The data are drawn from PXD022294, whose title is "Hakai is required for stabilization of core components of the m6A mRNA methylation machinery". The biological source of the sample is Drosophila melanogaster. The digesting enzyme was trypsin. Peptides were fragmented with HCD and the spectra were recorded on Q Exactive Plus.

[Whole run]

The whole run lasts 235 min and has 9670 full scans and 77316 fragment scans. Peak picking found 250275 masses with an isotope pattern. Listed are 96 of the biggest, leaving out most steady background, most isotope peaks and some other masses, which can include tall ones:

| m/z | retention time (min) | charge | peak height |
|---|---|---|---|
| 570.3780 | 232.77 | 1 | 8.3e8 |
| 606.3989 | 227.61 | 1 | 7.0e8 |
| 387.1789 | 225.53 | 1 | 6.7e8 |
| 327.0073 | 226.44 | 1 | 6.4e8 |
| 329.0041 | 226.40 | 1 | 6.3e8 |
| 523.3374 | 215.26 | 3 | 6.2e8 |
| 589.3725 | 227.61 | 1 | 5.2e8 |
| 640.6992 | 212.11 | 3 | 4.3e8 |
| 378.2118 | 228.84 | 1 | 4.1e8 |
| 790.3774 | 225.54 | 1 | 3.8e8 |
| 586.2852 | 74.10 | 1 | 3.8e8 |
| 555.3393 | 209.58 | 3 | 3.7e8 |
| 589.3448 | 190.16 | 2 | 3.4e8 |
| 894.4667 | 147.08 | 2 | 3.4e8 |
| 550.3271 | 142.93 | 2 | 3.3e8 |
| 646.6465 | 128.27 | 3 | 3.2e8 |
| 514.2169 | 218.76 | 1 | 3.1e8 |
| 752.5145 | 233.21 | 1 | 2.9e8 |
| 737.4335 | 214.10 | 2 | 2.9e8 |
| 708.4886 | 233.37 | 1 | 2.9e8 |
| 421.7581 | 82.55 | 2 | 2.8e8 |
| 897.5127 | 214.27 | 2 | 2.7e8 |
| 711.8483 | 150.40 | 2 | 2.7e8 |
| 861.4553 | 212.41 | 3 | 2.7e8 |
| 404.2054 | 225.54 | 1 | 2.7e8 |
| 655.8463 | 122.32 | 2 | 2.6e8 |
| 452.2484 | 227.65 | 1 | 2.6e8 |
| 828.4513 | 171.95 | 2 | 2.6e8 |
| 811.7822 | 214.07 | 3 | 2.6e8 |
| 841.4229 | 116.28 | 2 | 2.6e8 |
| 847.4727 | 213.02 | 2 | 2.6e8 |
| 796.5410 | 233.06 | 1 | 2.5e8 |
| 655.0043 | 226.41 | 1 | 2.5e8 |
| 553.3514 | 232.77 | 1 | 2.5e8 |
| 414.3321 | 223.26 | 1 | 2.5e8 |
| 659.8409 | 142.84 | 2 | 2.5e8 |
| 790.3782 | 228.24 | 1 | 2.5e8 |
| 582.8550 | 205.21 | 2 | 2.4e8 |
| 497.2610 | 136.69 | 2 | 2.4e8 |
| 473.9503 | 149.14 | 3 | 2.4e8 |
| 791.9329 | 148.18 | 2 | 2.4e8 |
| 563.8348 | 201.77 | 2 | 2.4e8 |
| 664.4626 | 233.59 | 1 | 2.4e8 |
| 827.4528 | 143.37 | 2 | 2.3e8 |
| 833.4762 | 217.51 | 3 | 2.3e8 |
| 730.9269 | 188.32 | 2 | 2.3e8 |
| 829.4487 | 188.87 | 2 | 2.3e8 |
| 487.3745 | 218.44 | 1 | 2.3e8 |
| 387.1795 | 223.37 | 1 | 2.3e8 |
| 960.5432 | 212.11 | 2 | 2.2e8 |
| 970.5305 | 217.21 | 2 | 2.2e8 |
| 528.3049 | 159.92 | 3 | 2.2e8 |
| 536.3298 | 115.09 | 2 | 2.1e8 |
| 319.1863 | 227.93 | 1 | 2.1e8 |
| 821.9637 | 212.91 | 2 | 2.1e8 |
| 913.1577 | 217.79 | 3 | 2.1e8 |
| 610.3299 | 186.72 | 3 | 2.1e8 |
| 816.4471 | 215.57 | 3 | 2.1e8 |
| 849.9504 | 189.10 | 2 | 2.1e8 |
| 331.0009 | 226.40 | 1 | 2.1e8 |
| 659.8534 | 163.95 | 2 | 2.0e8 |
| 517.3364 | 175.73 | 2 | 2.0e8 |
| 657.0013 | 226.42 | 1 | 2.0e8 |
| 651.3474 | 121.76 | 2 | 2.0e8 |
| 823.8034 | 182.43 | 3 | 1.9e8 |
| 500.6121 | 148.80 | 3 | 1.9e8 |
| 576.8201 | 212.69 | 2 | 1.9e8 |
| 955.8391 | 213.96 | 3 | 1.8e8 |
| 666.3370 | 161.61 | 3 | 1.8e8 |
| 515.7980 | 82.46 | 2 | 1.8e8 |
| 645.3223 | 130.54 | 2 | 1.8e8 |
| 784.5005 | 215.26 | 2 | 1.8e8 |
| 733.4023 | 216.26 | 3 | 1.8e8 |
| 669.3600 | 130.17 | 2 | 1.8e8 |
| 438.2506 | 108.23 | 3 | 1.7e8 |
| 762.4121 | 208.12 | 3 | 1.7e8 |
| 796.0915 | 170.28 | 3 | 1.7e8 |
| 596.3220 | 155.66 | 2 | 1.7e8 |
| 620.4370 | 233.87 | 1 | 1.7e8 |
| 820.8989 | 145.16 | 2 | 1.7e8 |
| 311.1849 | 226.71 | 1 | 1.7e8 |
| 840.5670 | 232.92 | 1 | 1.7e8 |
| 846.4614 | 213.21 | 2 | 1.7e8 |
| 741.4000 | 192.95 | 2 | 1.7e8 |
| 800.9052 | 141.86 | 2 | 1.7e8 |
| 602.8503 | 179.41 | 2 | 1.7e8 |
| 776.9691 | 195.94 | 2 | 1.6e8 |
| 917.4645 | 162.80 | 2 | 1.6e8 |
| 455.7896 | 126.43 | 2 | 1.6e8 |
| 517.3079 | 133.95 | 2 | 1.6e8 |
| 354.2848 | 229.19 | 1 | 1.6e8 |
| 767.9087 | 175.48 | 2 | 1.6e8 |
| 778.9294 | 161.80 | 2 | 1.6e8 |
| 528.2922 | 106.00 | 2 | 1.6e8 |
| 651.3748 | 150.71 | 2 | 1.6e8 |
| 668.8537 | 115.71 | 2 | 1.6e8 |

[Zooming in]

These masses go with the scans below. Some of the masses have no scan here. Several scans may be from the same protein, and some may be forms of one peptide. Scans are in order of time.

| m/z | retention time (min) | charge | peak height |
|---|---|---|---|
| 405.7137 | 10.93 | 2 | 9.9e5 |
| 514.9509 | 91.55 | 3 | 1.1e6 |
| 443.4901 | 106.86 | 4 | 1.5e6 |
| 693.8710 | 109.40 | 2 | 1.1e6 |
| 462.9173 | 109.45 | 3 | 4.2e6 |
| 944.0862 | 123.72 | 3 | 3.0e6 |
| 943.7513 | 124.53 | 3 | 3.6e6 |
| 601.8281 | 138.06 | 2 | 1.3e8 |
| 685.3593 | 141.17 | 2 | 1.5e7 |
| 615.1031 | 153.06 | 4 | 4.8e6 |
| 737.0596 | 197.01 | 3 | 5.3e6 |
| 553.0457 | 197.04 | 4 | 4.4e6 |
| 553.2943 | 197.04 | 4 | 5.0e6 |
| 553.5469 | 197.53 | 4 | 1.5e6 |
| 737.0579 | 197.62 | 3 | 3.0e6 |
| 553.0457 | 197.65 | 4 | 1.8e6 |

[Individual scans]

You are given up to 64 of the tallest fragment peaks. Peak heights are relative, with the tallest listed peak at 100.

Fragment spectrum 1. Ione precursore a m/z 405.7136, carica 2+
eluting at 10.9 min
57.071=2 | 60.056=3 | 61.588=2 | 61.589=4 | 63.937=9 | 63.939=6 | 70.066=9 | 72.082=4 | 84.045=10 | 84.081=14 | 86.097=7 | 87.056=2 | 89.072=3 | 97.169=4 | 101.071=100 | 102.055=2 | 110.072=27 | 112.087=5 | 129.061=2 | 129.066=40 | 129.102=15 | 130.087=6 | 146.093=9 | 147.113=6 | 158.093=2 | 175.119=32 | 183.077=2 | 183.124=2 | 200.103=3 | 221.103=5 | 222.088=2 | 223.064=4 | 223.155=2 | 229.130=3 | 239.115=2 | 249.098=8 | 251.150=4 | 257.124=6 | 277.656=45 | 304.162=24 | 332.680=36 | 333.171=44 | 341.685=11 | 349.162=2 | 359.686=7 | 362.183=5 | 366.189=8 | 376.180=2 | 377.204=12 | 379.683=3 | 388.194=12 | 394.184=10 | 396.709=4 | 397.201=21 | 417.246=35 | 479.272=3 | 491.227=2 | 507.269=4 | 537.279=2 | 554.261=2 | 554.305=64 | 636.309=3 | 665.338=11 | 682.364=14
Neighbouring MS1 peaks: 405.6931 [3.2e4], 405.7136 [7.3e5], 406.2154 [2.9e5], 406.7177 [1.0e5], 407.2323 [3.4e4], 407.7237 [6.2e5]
Explained peaks: 101.07 [a2] | 554.31 [y4] | 277.66 [y4^2+] | 333.17 [y5-NH3^2+] | 129.07 [b2] | 332.68 [y5-H2O^2+] | 417.25 [y3] | 175.12 [y1] | 110.07 [imm(H)] | 304.16 [y2] | 397.20 [precursor-NH3^2+] | 682.36 [y5] | 377.20 [y6^2+] | 341.69 [y5^2+] | 665.34 [y5-NH3] | 84.05 [imm(E-H2O)] | 394.18 [b4] | 366.19 [a4] | 86.10 [imm(L/I)] | 257.12 [b3] | 112.09 [imm(R-NH3)] | 396.71 [precursor-H2O^2+] | 251.15 [int. HI] | 507.27 [b5] | 479.27 [a5] | 636.31 [b6] | 200.10 [int. AQ] | 229.13 [a3] | 102.06 [imm(E)] | 158.09 [y1-NH3] | 239.12 [b3-H2O] | 223.16 [int. HI-CO] | 537.28 [y4-NH3]
Interpretation: GAQHIER
Confidence in the match: 0.99
Source protein: Karst, isoform E (kst, A8JNJ6)

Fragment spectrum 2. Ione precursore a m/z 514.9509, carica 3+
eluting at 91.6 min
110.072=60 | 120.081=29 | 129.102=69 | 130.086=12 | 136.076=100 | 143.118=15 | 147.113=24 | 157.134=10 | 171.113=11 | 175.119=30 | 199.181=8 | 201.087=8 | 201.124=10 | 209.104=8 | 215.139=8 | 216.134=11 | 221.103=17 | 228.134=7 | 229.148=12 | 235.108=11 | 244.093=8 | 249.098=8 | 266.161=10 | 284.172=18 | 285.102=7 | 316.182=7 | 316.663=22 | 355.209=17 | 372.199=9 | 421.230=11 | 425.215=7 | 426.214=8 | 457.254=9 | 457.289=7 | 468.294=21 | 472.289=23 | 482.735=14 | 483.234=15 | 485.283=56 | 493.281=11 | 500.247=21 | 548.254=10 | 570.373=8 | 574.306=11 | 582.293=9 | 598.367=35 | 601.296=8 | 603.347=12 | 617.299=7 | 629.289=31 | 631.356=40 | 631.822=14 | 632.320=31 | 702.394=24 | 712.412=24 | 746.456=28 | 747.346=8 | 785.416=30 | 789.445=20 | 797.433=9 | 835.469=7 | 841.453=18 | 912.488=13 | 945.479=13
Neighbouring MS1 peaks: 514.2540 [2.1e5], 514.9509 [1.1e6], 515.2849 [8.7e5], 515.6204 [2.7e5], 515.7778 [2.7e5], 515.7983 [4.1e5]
Explained peaks: 136.08 [imm(Y)] | 129.10 [y1-H2O] | 110.07 [imm(H)] | 485.28 [b4] | 631.36 [y5] | 598.37 [b5] | 702.39 [y6] | 147.11 [y1] | 712.41 [b6] | 468.29 [y4] | 841.45 [b7] | 284.17 [y2] | 355.21 [y3] | 945.48 [y8] | 912.49 [b8] | 130.09 [y1-NH3] | 421.23 [b7^2+] | 235.11 [int. AY] | 201.12 [int. SI] | 266.16 [y2-H2O] | 372.20 [b3] | 570.37 [a5] | 244.09 [int. NE] | 201.09 [int. EA] | 209.10 [int. AH] | 457.29 [a4] | 228.13 [int. LN] | 316.18 [y5^2+]
Interpretation: RQSILNEAYLAHK
Confidence in the match: 0.99
Source protein: Karst, isoform E (kst, A8JNJ6)

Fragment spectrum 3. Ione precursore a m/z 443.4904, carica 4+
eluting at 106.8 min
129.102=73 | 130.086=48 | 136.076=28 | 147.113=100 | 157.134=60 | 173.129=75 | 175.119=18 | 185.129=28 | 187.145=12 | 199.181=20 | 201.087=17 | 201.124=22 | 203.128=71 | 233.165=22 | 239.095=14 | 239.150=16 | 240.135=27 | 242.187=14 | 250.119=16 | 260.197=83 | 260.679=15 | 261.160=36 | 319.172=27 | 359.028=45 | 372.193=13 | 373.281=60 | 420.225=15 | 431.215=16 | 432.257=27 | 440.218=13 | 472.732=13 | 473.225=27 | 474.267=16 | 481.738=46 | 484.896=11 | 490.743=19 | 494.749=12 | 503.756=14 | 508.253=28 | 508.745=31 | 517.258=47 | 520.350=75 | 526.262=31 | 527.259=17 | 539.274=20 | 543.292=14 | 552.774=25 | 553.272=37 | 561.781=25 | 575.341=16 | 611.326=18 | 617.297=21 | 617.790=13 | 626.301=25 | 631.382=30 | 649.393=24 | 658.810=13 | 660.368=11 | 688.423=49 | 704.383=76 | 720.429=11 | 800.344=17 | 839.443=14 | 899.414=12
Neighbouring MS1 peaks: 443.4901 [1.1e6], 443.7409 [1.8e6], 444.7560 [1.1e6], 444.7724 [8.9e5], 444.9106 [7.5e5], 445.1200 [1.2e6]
Explained peaks: 147.11 [y1] | 260.20 [y2] | 520.35 [y4] | 129.10 [y1-H2O] | 373.28 [y3] | 130.09 [y1-NH3] | 517.26 [b9-H2O^2+] | 481.74 [b8-H2O^2+] | 553.27 [b10-NH3^2+] | 261.16 [int. FL] | 526.26 [b9^2+] | 631.38 [y5-H2O] | 240.14 [b2-NH3] | 561.78 [b10^2+] | 626.30 [b11^2+] | 552.77 [b10-H2O^2+] | 649.39 [y5] | 233.17 [int. FL-CO] | 617.30 [b11-H2O^2+] | 490.74 [b8^2+] | 201.09 [int. AE] | 431.22 [b7-H2O^2+] | 239.15 [b2-H2O] | 260.68 [y4^2+] | 242.19 [y2-H2O] | 440.22 [b7^2+] | 617.79 [b11-NH3^2+] | 187.15 [y3^2+] | 720.43 [y6]
Interpretation: QKIDQHETAAEFLIK
Confidence in the match: 0.99
Source protein: Karst, isoform E (kst, A8JNJ6)

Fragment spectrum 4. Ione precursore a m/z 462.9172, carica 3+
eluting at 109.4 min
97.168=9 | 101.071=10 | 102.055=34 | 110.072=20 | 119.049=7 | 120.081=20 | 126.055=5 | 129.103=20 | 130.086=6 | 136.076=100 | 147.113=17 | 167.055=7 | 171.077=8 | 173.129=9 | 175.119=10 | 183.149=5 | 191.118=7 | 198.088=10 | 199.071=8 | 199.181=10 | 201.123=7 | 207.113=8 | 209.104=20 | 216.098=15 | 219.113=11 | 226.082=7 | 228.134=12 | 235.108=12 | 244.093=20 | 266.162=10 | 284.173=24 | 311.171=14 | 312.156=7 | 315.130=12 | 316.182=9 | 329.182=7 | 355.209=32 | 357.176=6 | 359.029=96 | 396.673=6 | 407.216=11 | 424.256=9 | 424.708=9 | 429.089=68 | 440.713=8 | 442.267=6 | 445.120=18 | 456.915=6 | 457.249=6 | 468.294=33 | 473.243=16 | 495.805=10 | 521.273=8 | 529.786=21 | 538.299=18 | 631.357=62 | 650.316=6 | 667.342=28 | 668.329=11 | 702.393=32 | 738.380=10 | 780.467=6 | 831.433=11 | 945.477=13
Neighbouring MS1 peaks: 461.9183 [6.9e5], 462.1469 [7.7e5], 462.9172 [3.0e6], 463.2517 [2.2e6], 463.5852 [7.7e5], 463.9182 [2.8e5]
Relative to scan 2, this peptide measures about 156.10 Da lighter. Recurring here: scan 2's y1, y2, y3, y4, y5, y5^2+, y6 and y8. Moved by the same mass: that scan's b3 to 216.10 (b2 here), b4 to 329.18 (b3 here), b5 to 442.27 (b4 here).
Explained peaks: 136.08 [imm(Y)] | 631.36 [y5] | 102.06 [imm(E)] | 468.29 [y4] | 355.21 [y3] | 702.39 [y6] | 667.34 [b6-H2O] | 284.17 [y2] | 529.79 [y9^2+] | 110.07 [imm(H)] | 129.10 [y1-H2O] | 244.09 [int. NE] | 209.10 [int. AH] | 538.30 [b5-H2O] | 147.11 [y1] | 473.24 [y8^2+] | 216.10 [b2] | 311.17 [b3-H2O] | 945.48 [y8] | 228.13 [int. LN] | 235.11 [int. AY] | 315.13 [int. NEA] | 407.22 [y7-H2O^2+] | 668.33 [b6-NH3] | 831.43 [y7] | 738.38 [b7-H2O] | 198.09 [b2-H2O] | 101.07 [a1] | 266.16 [y2-H2O] | 173.13 [int. SI-CO] | 424.26 [b4-H2O] | 316.18 [y5^2+] | 199.07 [b2-NH3] | 207.11 [int. AY-CO] | 521.27 [y9-NH3^2+] | 312.16 [b3-NH3] | 329.18 [b3] | 201.12 [int. SI] | 226.08 [int. NE-H2O] | 457.25 [precursor-H2O^3+ 13C] | 130.09 [y1-NH3] | 442.27 [b4] | 357.18 [int. LNE] | 456.92 [precursor-H2O^3+]
Interpretation: QSILNEAYLAHK
Confidence in the match: 0.99
Source protein: Karst, isoform E (kst, A8JNJ6)

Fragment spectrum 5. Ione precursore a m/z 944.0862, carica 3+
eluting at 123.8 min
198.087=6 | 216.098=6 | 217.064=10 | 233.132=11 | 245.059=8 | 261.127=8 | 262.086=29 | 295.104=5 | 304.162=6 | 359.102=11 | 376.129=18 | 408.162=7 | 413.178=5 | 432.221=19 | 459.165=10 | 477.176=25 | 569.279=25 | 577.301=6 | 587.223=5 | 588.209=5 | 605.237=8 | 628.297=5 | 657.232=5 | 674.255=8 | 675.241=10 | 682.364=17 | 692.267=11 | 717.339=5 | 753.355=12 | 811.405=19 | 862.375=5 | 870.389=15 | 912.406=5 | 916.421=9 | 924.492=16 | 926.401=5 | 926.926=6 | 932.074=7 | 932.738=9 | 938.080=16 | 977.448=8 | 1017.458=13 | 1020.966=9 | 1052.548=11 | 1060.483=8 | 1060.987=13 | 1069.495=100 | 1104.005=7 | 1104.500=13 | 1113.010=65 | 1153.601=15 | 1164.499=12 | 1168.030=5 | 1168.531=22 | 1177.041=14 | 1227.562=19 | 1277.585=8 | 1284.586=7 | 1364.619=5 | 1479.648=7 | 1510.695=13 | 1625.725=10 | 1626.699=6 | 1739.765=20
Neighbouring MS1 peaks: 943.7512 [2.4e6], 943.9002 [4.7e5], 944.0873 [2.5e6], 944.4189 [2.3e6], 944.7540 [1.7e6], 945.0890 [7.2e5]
Explained peaks: 1069.50 [y17^2+] | 1113.01 [y18^2+] | 262.09 [b2] | 569.28 [y4] | 477.18 [b4] | 1168.53 [y19-NH3^2+] | 1739.77 [y13] | 811.41 [y6] | 1227.56 [y20^2+] | 432.22 [y3] | 376.13 [b3] | 682.36 [y5] | 938.08 [precursor-NH3^3+] | 924.49 [y7] | 870.39 [y13^2+] | 1153.60 [y9] | 1177.04 [y19^2+] | 1104.50 [y18-NH3^2+] | 1510.70 [y11] | 1060.99 [y17-NH3^2+] | 1052.55 [y8] | 692.27 [b6] | 359.10 [b3-NH3] | 1625.73 [y12] | 459.17 [b4-H2O] | 675.24 [b6-NH3] | 1020.97 [y16^2+] | 1060.48 [y17-H2O^2+] | 977.45 [y15^2+] | 674.26 [b6-H2O] | 605.24 [b5] | 245.06 [b2-NH3] | 1284.59 [y21^2+] | 1104.01 [y18-H2O^2+] | 926.93 [y14^2+] | 304.16 [y2] | 198.09 [b2-CH4SO] | 577.30 [y9^2+] | 216.10 [int. NT] | 413.18 [b4-CH4SO] | 588.21 [b5-NH3] | 1168.03 [y19-H2O^2+] | 628.30 [int. PSTIND] | 587.22 [b5-H2O]
Interpretation: M[+15.9949]NNTQSPSTINDC[+125.0477]ETQLELHQER with an M+1 precursor
Confidence in the match: 0.99
Source protein: Karst, isoform E (kst, A8JNJ6)

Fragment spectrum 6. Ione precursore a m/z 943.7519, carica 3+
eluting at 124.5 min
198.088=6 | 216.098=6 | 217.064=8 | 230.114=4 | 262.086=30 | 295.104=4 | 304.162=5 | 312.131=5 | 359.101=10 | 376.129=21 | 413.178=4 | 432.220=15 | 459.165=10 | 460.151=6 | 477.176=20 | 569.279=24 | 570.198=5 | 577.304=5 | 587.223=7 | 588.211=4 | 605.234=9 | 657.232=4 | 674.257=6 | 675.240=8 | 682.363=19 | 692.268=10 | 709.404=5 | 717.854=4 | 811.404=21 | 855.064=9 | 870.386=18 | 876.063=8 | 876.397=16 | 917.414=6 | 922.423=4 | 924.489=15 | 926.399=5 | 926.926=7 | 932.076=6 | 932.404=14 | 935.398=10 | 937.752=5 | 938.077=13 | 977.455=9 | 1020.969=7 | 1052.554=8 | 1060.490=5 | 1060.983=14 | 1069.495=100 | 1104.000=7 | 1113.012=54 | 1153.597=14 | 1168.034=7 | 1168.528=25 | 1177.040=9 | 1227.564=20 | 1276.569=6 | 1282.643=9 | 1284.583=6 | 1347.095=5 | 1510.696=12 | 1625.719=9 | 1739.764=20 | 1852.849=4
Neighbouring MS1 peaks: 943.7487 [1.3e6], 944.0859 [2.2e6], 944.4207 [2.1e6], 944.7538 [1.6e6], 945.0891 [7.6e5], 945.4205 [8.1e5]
Explained peaks: 1069.50 [y17^2+] | 1113.01 [y18^2+] | 262.09 [b2] | 1168.53 [y19-NH3^2+] | 569.28 [y4] | 811.40 [y6] | 376.13 [b3] | 1227.56 [y20^2+] | 1739.76 [y13] | 477.18 [b4] | 682.36 [y5] | 870.39 [y13^2+] | 432.22 [y3] | 924.49 [y7] | 1153.60 [y9] | 1060.98 [y17-NH3^2+] | 938.08 [precursor-NH3^3+] | 1510.70 [y11] | 359.10 [b3-NH3] | 459.17 [b4-H2O] | 692.27 [b6] | 1282.64 [y10] | 605.23 [b5] | 977.46 [y15^2+] | 1625.72 [y12] | 1177.04 [y19^2+] | 675.24 [b6-NH3] | 1052.55 [y8] | 587.22 [b5-H2O] | 1168.03 [y19-H2O^2+] | 1104.00 [y18-H2O^2+] | 926.93 [y14^2+] | 1020.97 [y16^2+] | 198.09 [b2-CH4SO] | 1284.58 [y21^2+] | 216.10 [int. NT] | 674.26 [b6-H2O] | 460.15 [b4-NH3] | 1060.49 [y17-H2O^2+] | 304.16 [y2] | 312.13 [b3-CH4SO] | 577.30 [y9^2+] | 937.75 [precursor-H2O^3+] | 1852.85 [y14] | 413.18 [b4-CH4SO] | 230.11 [int. TQ] | 588.21 [b5-NH3] | 922.42 [precursor-CH4SO^3+]
Interpretation: M[+15.9949]NNTQSPSTINDC[+125.0477]ETQLELHQER
Confidence in the match: 0.99
Source protein: Karst, isoform E (kst, A8JNJ6)

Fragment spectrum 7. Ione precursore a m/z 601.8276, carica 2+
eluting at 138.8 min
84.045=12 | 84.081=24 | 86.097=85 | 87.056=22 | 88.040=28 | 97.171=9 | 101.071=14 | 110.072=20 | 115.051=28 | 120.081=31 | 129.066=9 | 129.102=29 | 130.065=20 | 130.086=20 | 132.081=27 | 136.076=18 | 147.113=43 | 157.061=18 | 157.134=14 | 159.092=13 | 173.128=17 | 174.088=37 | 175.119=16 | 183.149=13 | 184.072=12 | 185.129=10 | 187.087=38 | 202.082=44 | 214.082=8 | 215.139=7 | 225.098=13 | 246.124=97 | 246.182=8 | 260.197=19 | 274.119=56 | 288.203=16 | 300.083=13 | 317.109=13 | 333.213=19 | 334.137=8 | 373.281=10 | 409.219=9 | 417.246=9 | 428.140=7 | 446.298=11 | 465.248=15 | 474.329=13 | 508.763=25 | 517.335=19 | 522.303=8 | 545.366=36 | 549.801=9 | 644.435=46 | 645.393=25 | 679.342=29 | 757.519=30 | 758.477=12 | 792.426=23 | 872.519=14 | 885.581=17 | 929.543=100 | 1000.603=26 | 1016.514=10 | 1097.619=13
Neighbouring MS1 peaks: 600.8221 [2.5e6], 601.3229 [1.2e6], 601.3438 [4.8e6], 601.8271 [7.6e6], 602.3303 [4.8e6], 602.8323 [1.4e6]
Explained peaks: 929.54 [y9] | 246.12 [a2] | 86.10 [imm(L/I)] | 274.12 [b2] | 147.11 [y1] | 129.10 [y1-H2O] | 645.39 [y6] | 84.08 [imm(K-NH3)] | 87.06 [imm(N)] | 130.09 [y1-NH3] | 333.21 [y3] | 517.34 [y5] | 101.07 [imm(Q)] | 872.52 [y8] | 159.09 [imm(W)] | 1097.62 [y10-H2O] | 758.48 [y7] | 84.05 [imm(Q-NH3)] | 446.30 [y4] | 549.80 [y10-NH3^2+] | 246.18 [y2]
Interpretation: SWGNLQALSVK
Confidence in the match: 0.99
Source protein: Karst, isoform E (kst, A8JNJ6)

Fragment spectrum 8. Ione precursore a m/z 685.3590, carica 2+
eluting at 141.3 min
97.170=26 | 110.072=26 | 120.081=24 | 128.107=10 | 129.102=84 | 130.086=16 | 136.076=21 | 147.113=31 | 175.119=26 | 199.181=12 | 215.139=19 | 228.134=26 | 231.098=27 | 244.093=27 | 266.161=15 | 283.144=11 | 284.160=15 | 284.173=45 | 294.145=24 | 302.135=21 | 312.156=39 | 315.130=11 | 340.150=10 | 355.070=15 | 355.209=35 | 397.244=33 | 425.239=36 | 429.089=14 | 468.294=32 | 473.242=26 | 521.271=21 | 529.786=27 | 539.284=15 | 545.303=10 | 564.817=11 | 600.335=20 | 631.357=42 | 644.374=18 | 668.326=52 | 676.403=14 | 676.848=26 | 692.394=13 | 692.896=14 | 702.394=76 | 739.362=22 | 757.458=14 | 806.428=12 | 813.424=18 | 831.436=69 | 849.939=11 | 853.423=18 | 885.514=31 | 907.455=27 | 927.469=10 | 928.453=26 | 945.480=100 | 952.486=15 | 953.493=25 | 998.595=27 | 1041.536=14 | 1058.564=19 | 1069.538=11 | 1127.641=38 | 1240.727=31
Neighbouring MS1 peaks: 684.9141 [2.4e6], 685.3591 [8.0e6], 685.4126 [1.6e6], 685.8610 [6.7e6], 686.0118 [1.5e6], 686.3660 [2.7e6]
Against scan 4, this peptide measures about 17.03 Da lighter. Recurring here: that scan's y3, y4, y5, y6, y7, y8, y8^2+ and y9^2+. Shifted by that mass: that scan's b3 to 312.16, b4 to 425.24.
Explained peaks: 945.48 [y8] | 129.10 [y1-H2O] | 702.39 [y6] | 831.44 [y7] | 668.33 [b6] | 284.17 [y2] | 631.36 [y5] | 312.16 [b3] | 425.24 [b4] | 355.21 [y3] | 397.24 [a4] | 468.29 [y4] | 147.11 [y1] | 244.09 [int. NE] | 529.79 [y9^2+] | 110.07 [imm(H)] | 928.45 [y8-NH3] | 228.13 [int. LN] | 473.24 [y8^2+] | 676.85 [precursor-NH3^2+] | 294.15 [b3-H2O] | 739.36 [b7] | 136.08 [imm(Y)] | 521.27 [b5-H2O] | 1058.56 [y9] | 813.42 [y7-H2O] | 130.09 [y1-NH3] | 539.28 [b5] | 266.16 [y2-H2O] | 284.16 [a3] | 1041.54 [y9-NH3] | 315.13 [int. NEA] | 927.47 [y8-H2O]
Interpretation: [-17.0265]-QSILNEAYLAHK
Confidence in the match: 0.99
Source protein: Karst, isoform E (kst, A8JNJ6)

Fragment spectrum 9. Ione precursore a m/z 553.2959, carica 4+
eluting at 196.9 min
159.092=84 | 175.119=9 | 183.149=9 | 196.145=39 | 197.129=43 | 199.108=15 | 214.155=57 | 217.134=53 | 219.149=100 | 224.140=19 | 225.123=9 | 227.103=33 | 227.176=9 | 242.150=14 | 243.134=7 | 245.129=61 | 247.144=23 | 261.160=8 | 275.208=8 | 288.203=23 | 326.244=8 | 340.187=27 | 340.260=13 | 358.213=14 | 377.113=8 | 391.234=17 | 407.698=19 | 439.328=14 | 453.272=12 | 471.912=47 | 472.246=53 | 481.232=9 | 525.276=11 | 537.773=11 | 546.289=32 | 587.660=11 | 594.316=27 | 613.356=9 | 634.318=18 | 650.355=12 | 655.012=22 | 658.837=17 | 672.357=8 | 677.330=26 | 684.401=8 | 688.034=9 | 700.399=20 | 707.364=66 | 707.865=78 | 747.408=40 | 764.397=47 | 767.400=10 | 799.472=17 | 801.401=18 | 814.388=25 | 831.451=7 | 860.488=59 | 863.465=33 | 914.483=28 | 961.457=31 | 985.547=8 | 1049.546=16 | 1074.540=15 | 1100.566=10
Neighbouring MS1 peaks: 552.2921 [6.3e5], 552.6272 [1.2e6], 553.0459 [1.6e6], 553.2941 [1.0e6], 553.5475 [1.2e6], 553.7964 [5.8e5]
Explained peaks: 219.15 [a2] | 159.09 [imm(W)] | 764.40 [y6] | 863.47 [y7] | 247.14 [b2] | 655.01 [y16^3+] | 700.40 [y6-CH4SO] | 799.47 [y7-CH4SO] | 1049.55 [y8] | 650.36 [y5] | 525.28 [y8^2+] | 587.66 [y14^3+] | 767.40 [y12^2+] | 688.03 [y17^3+] | 985.55 [y8-CH4SO] | 377.11 [int. NDM[+15.9949]] | 275.21 [y2] | 831.45 [y13^2+]
Interpretation: FVSDVKELELWVNDM[+15.9949]IKK with an M+1 precursor
Confidence in the match: 0.99
Source protein: Karst, isoform E (kst, A8JNJ6)

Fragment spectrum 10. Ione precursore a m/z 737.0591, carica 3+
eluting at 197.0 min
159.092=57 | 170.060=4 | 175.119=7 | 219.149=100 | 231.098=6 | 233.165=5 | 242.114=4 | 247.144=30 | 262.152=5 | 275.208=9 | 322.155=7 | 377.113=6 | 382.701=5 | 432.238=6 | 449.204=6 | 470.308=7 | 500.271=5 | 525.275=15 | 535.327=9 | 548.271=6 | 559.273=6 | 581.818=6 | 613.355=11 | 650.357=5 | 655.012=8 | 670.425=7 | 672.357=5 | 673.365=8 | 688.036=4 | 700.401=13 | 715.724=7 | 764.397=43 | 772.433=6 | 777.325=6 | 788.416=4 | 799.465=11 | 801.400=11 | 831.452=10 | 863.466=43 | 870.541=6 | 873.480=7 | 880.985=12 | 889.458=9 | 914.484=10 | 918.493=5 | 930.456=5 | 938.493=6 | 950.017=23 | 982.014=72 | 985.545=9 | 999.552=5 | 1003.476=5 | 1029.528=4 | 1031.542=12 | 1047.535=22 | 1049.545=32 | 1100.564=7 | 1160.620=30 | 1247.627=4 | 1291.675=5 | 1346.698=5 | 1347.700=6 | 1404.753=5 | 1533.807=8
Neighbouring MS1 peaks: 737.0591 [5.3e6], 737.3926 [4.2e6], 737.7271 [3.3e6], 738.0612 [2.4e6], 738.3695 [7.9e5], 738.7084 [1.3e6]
Explained peaks: 219.15 [a2] | 982.01 [y16^2+] | 159.09 [imm(W)] | 863.47 [y7] | 764.40 [y6] | 1049.55 [y8] | 1160.62 [b10] | 247.14 [b2] | 950.02 [y16-CH4SO^2+] | 1047.54 [b9] | 525.28 [y8^2+] | 700.40 [y6-CH4SO] | 1031.54 [y17^2+] | 880.99 [y14^2+] | 799.47 [y7-CH4SO] | 831.45 [y13^2+] | 275.21 [y2] | 535.33 [y4] | 985.55 [y8-CH4SO] | 655.01 [y16^3+] | 1533.81 [y12] | 715.72 [precursor-CH4SO^3+] | 938.49 [y15^2+] | 581.82 [y9^2+] | 432.24 [y7^2+] | 548.27 [b5] | 449.20 [b4] | 1347.70 [b11 13C] | 377.11 [int. NDM[+15.9949]] | 1404.75 [y11] | 650.36 [y5] | 1291.68 [y10] | 1346.70 [b11] | 918.49 [b8] | 382.70 [y6^2+] | 500.27 [int. KELE] | 999.55 [y17-CH4SO^2+] | 1029.53 [b9-H2O] | 688.04 [y17^3+]
Interpretation: FVSDVKELELWVNDM[+15.9949]IKK
Confidence in the match: 0.99
Source protein: Karst, isoform E (kst, A8JNJ6)

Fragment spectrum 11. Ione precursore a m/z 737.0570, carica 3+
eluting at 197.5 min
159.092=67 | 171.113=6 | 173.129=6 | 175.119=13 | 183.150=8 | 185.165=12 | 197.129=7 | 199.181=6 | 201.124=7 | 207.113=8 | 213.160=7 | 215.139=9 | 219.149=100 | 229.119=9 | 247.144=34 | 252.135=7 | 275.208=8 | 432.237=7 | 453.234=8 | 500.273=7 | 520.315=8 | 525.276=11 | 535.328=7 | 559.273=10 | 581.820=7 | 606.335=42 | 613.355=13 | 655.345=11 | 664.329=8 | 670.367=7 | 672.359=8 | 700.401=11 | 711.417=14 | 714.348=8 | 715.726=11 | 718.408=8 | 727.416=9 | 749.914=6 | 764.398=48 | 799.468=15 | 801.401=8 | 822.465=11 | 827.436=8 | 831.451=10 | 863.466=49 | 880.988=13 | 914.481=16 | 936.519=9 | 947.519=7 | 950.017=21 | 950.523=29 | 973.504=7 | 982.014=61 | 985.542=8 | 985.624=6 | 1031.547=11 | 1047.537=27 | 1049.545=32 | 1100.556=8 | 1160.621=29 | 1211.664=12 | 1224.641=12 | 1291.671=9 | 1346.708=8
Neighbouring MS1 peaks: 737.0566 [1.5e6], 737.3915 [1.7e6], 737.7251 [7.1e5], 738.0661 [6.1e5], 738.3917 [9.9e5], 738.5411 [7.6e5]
The same precursor as scan 10 and at about the same time. Recurring here: that scan's y8, y8^2+, y9^2+, y10, y13^2+, y14^2+, y16^2+ and y17^2+.
Explained peaks: 219.15 [a2] | 159.09 [imm(W)] | 982.01 [y16^2+] | 863.47 [y7] | 764.40 [y6] | 247.14 [b2] | 1049.55 [y8] | 1160.62 [b10] | 950.52 [y16-CH4SO^2+ 13C] | 1047.54 [b9] | 950.02 [y16-CH4SO^2+] | 799.47 [y7-CH4SO] | 880.99 [y14^2+] | 525.28 [y8^2+] | 700.40 [y6-CH4SO] | 1031.55 [y17^2+] | 715.73 [precursor-CH4SO^3+] | 831.45 [y13^2+] | 1291.67 [y10] | 275.21 [y2] | 1346.71 [b11] | 985.54 [y8-CH4SO] | 581.82 [y9^2+] | 432.24 [y7^2+] | 973.50 [y16-NH3^2+] | 500.27 [int. KELE] | 535.33 [y4]
Interpretation: FVSDVKELELWVNDM[+15.9949]IKK
Confidence in the match: 0.99
Source protein: Karst, isoform E (kst, A8JNJ6)

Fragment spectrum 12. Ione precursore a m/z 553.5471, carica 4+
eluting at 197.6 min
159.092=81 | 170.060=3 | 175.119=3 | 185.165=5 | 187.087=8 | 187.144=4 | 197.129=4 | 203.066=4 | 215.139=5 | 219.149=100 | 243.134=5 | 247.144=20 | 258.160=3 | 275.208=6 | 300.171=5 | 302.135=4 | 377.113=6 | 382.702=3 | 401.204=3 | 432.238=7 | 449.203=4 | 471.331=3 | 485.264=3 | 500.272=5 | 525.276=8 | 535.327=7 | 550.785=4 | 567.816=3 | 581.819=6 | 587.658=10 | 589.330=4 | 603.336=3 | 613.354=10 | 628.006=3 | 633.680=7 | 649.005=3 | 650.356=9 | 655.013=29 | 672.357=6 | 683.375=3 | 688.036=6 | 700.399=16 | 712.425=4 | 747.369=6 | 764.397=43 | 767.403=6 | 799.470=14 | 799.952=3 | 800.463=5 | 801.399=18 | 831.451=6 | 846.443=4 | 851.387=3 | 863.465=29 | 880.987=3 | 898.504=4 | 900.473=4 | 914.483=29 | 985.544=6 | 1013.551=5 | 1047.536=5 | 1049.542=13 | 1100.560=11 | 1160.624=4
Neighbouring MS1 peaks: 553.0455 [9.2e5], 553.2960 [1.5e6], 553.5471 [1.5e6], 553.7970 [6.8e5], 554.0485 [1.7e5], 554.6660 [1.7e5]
Explained peaks: 219.15 [a2] | 159.09 [imm(W)] | 764.40 [y6] | 655.01 [y16^3+] | 863.47 [y7] | 247.14 [b2] | 700.40 [y6-CH4SO] | 799.47 [y7-CH4SO] | 1049.54 [y8] | 587.66 [y14^3+] | 650.36 [y5] | 525.28 [y8^2+] | 535.33 [y4] | 432.24 [y7^2+] | 831.45 [y13^2+] | 747.37 [y6-NH3] | 767.40 [y12^2+] | 275.21 [y2] | 985.54 [y8-CH4SO] | 688.04 [y17^3+] | 377.11 [int. NDM[+15.9949]] | 581.82 [y9^2+] | 1047.54 [b9] | 215.14 [int. EL-CO] | 500.27 [int. KELE] | 243.13 [int. EL] | 300.17 [int. LW] | 302.14 [int. VSD] | 203.07 [int. SD] | 449.20 [b4] | 1160.62 [b10] | 846.44 [y7-NH3] | 401.20 [int. VSDV] | 880.99 [y14^2+] | 485.26 [int. ELEL] | 471.33 [y4-CH4SO] | 382.70 [y6^2+]
Interpretation: FVSDVKELELWVNDM[+15.9949]IKK with an M+2 precursor
Confidence in the match: 0.99
Source protein: Karst, isoform E (kst, A8JNJ6)

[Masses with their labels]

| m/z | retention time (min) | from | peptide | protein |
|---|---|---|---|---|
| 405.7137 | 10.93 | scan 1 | GAQHIER | kst |
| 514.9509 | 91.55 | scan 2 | RQSILNEAYLAHK | kst |
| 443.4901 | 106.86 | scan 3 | QKIDQHETAAEFLIK | kst |
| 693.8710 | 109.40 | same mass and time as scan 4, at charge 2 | QSILNEAYLAHK | kst |
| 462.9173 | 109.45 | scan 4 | QSILNEAYLAHK | kst |
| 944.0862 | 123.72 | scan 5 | M[+15.9949]NNTQSPSTINDC[+125.0477]ETQLELHQER with an M+1 precursor | kst |
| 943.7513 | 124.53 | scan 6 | M[+15.9949]NNTQSPSTINDC[+125.0477]ETQLELHQER | kst |
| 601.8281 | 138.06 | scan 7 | SWGNLQALSVK | kst |
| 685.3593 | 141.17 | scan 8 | [-17.0265]-QSILNEAYLAHK | kst |
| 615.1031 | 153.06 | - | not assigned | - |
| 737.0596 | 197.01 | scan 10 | FVSDVKELELWVNDM[+15.9949]IKK | kst |
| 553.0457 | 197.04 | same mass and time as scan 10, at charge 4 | FVSDVKELELWVNDM[+15.9949]IKK | kst |
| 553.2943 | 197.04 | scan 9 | FVSDVKELELWVNDM[+15.9949]IKK with an M+1 precursor | kst |
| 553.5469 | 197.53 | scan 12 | FVSDVKELELWVNDM[+15.9949]IKK with an M+2 precursor | kst |
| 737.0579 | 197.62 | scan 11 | FVSDVKELELWVNDM[+15.9949]IKK | kst |
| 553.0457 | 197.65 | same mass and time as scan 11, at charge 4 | FVSDVKELELWVNDM[+15.9949]IKK | kst |

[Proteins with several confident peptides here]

- Scans 1, 2, 3, 4, 5, 6, 7, 8, 9, 10, 11 and 12: 7 peptides of Karst, isoform E (kst, A8JNJ6). These scans cover residues 2565-2579, 2585-2591 and 2599-2663 of its 4337 residues.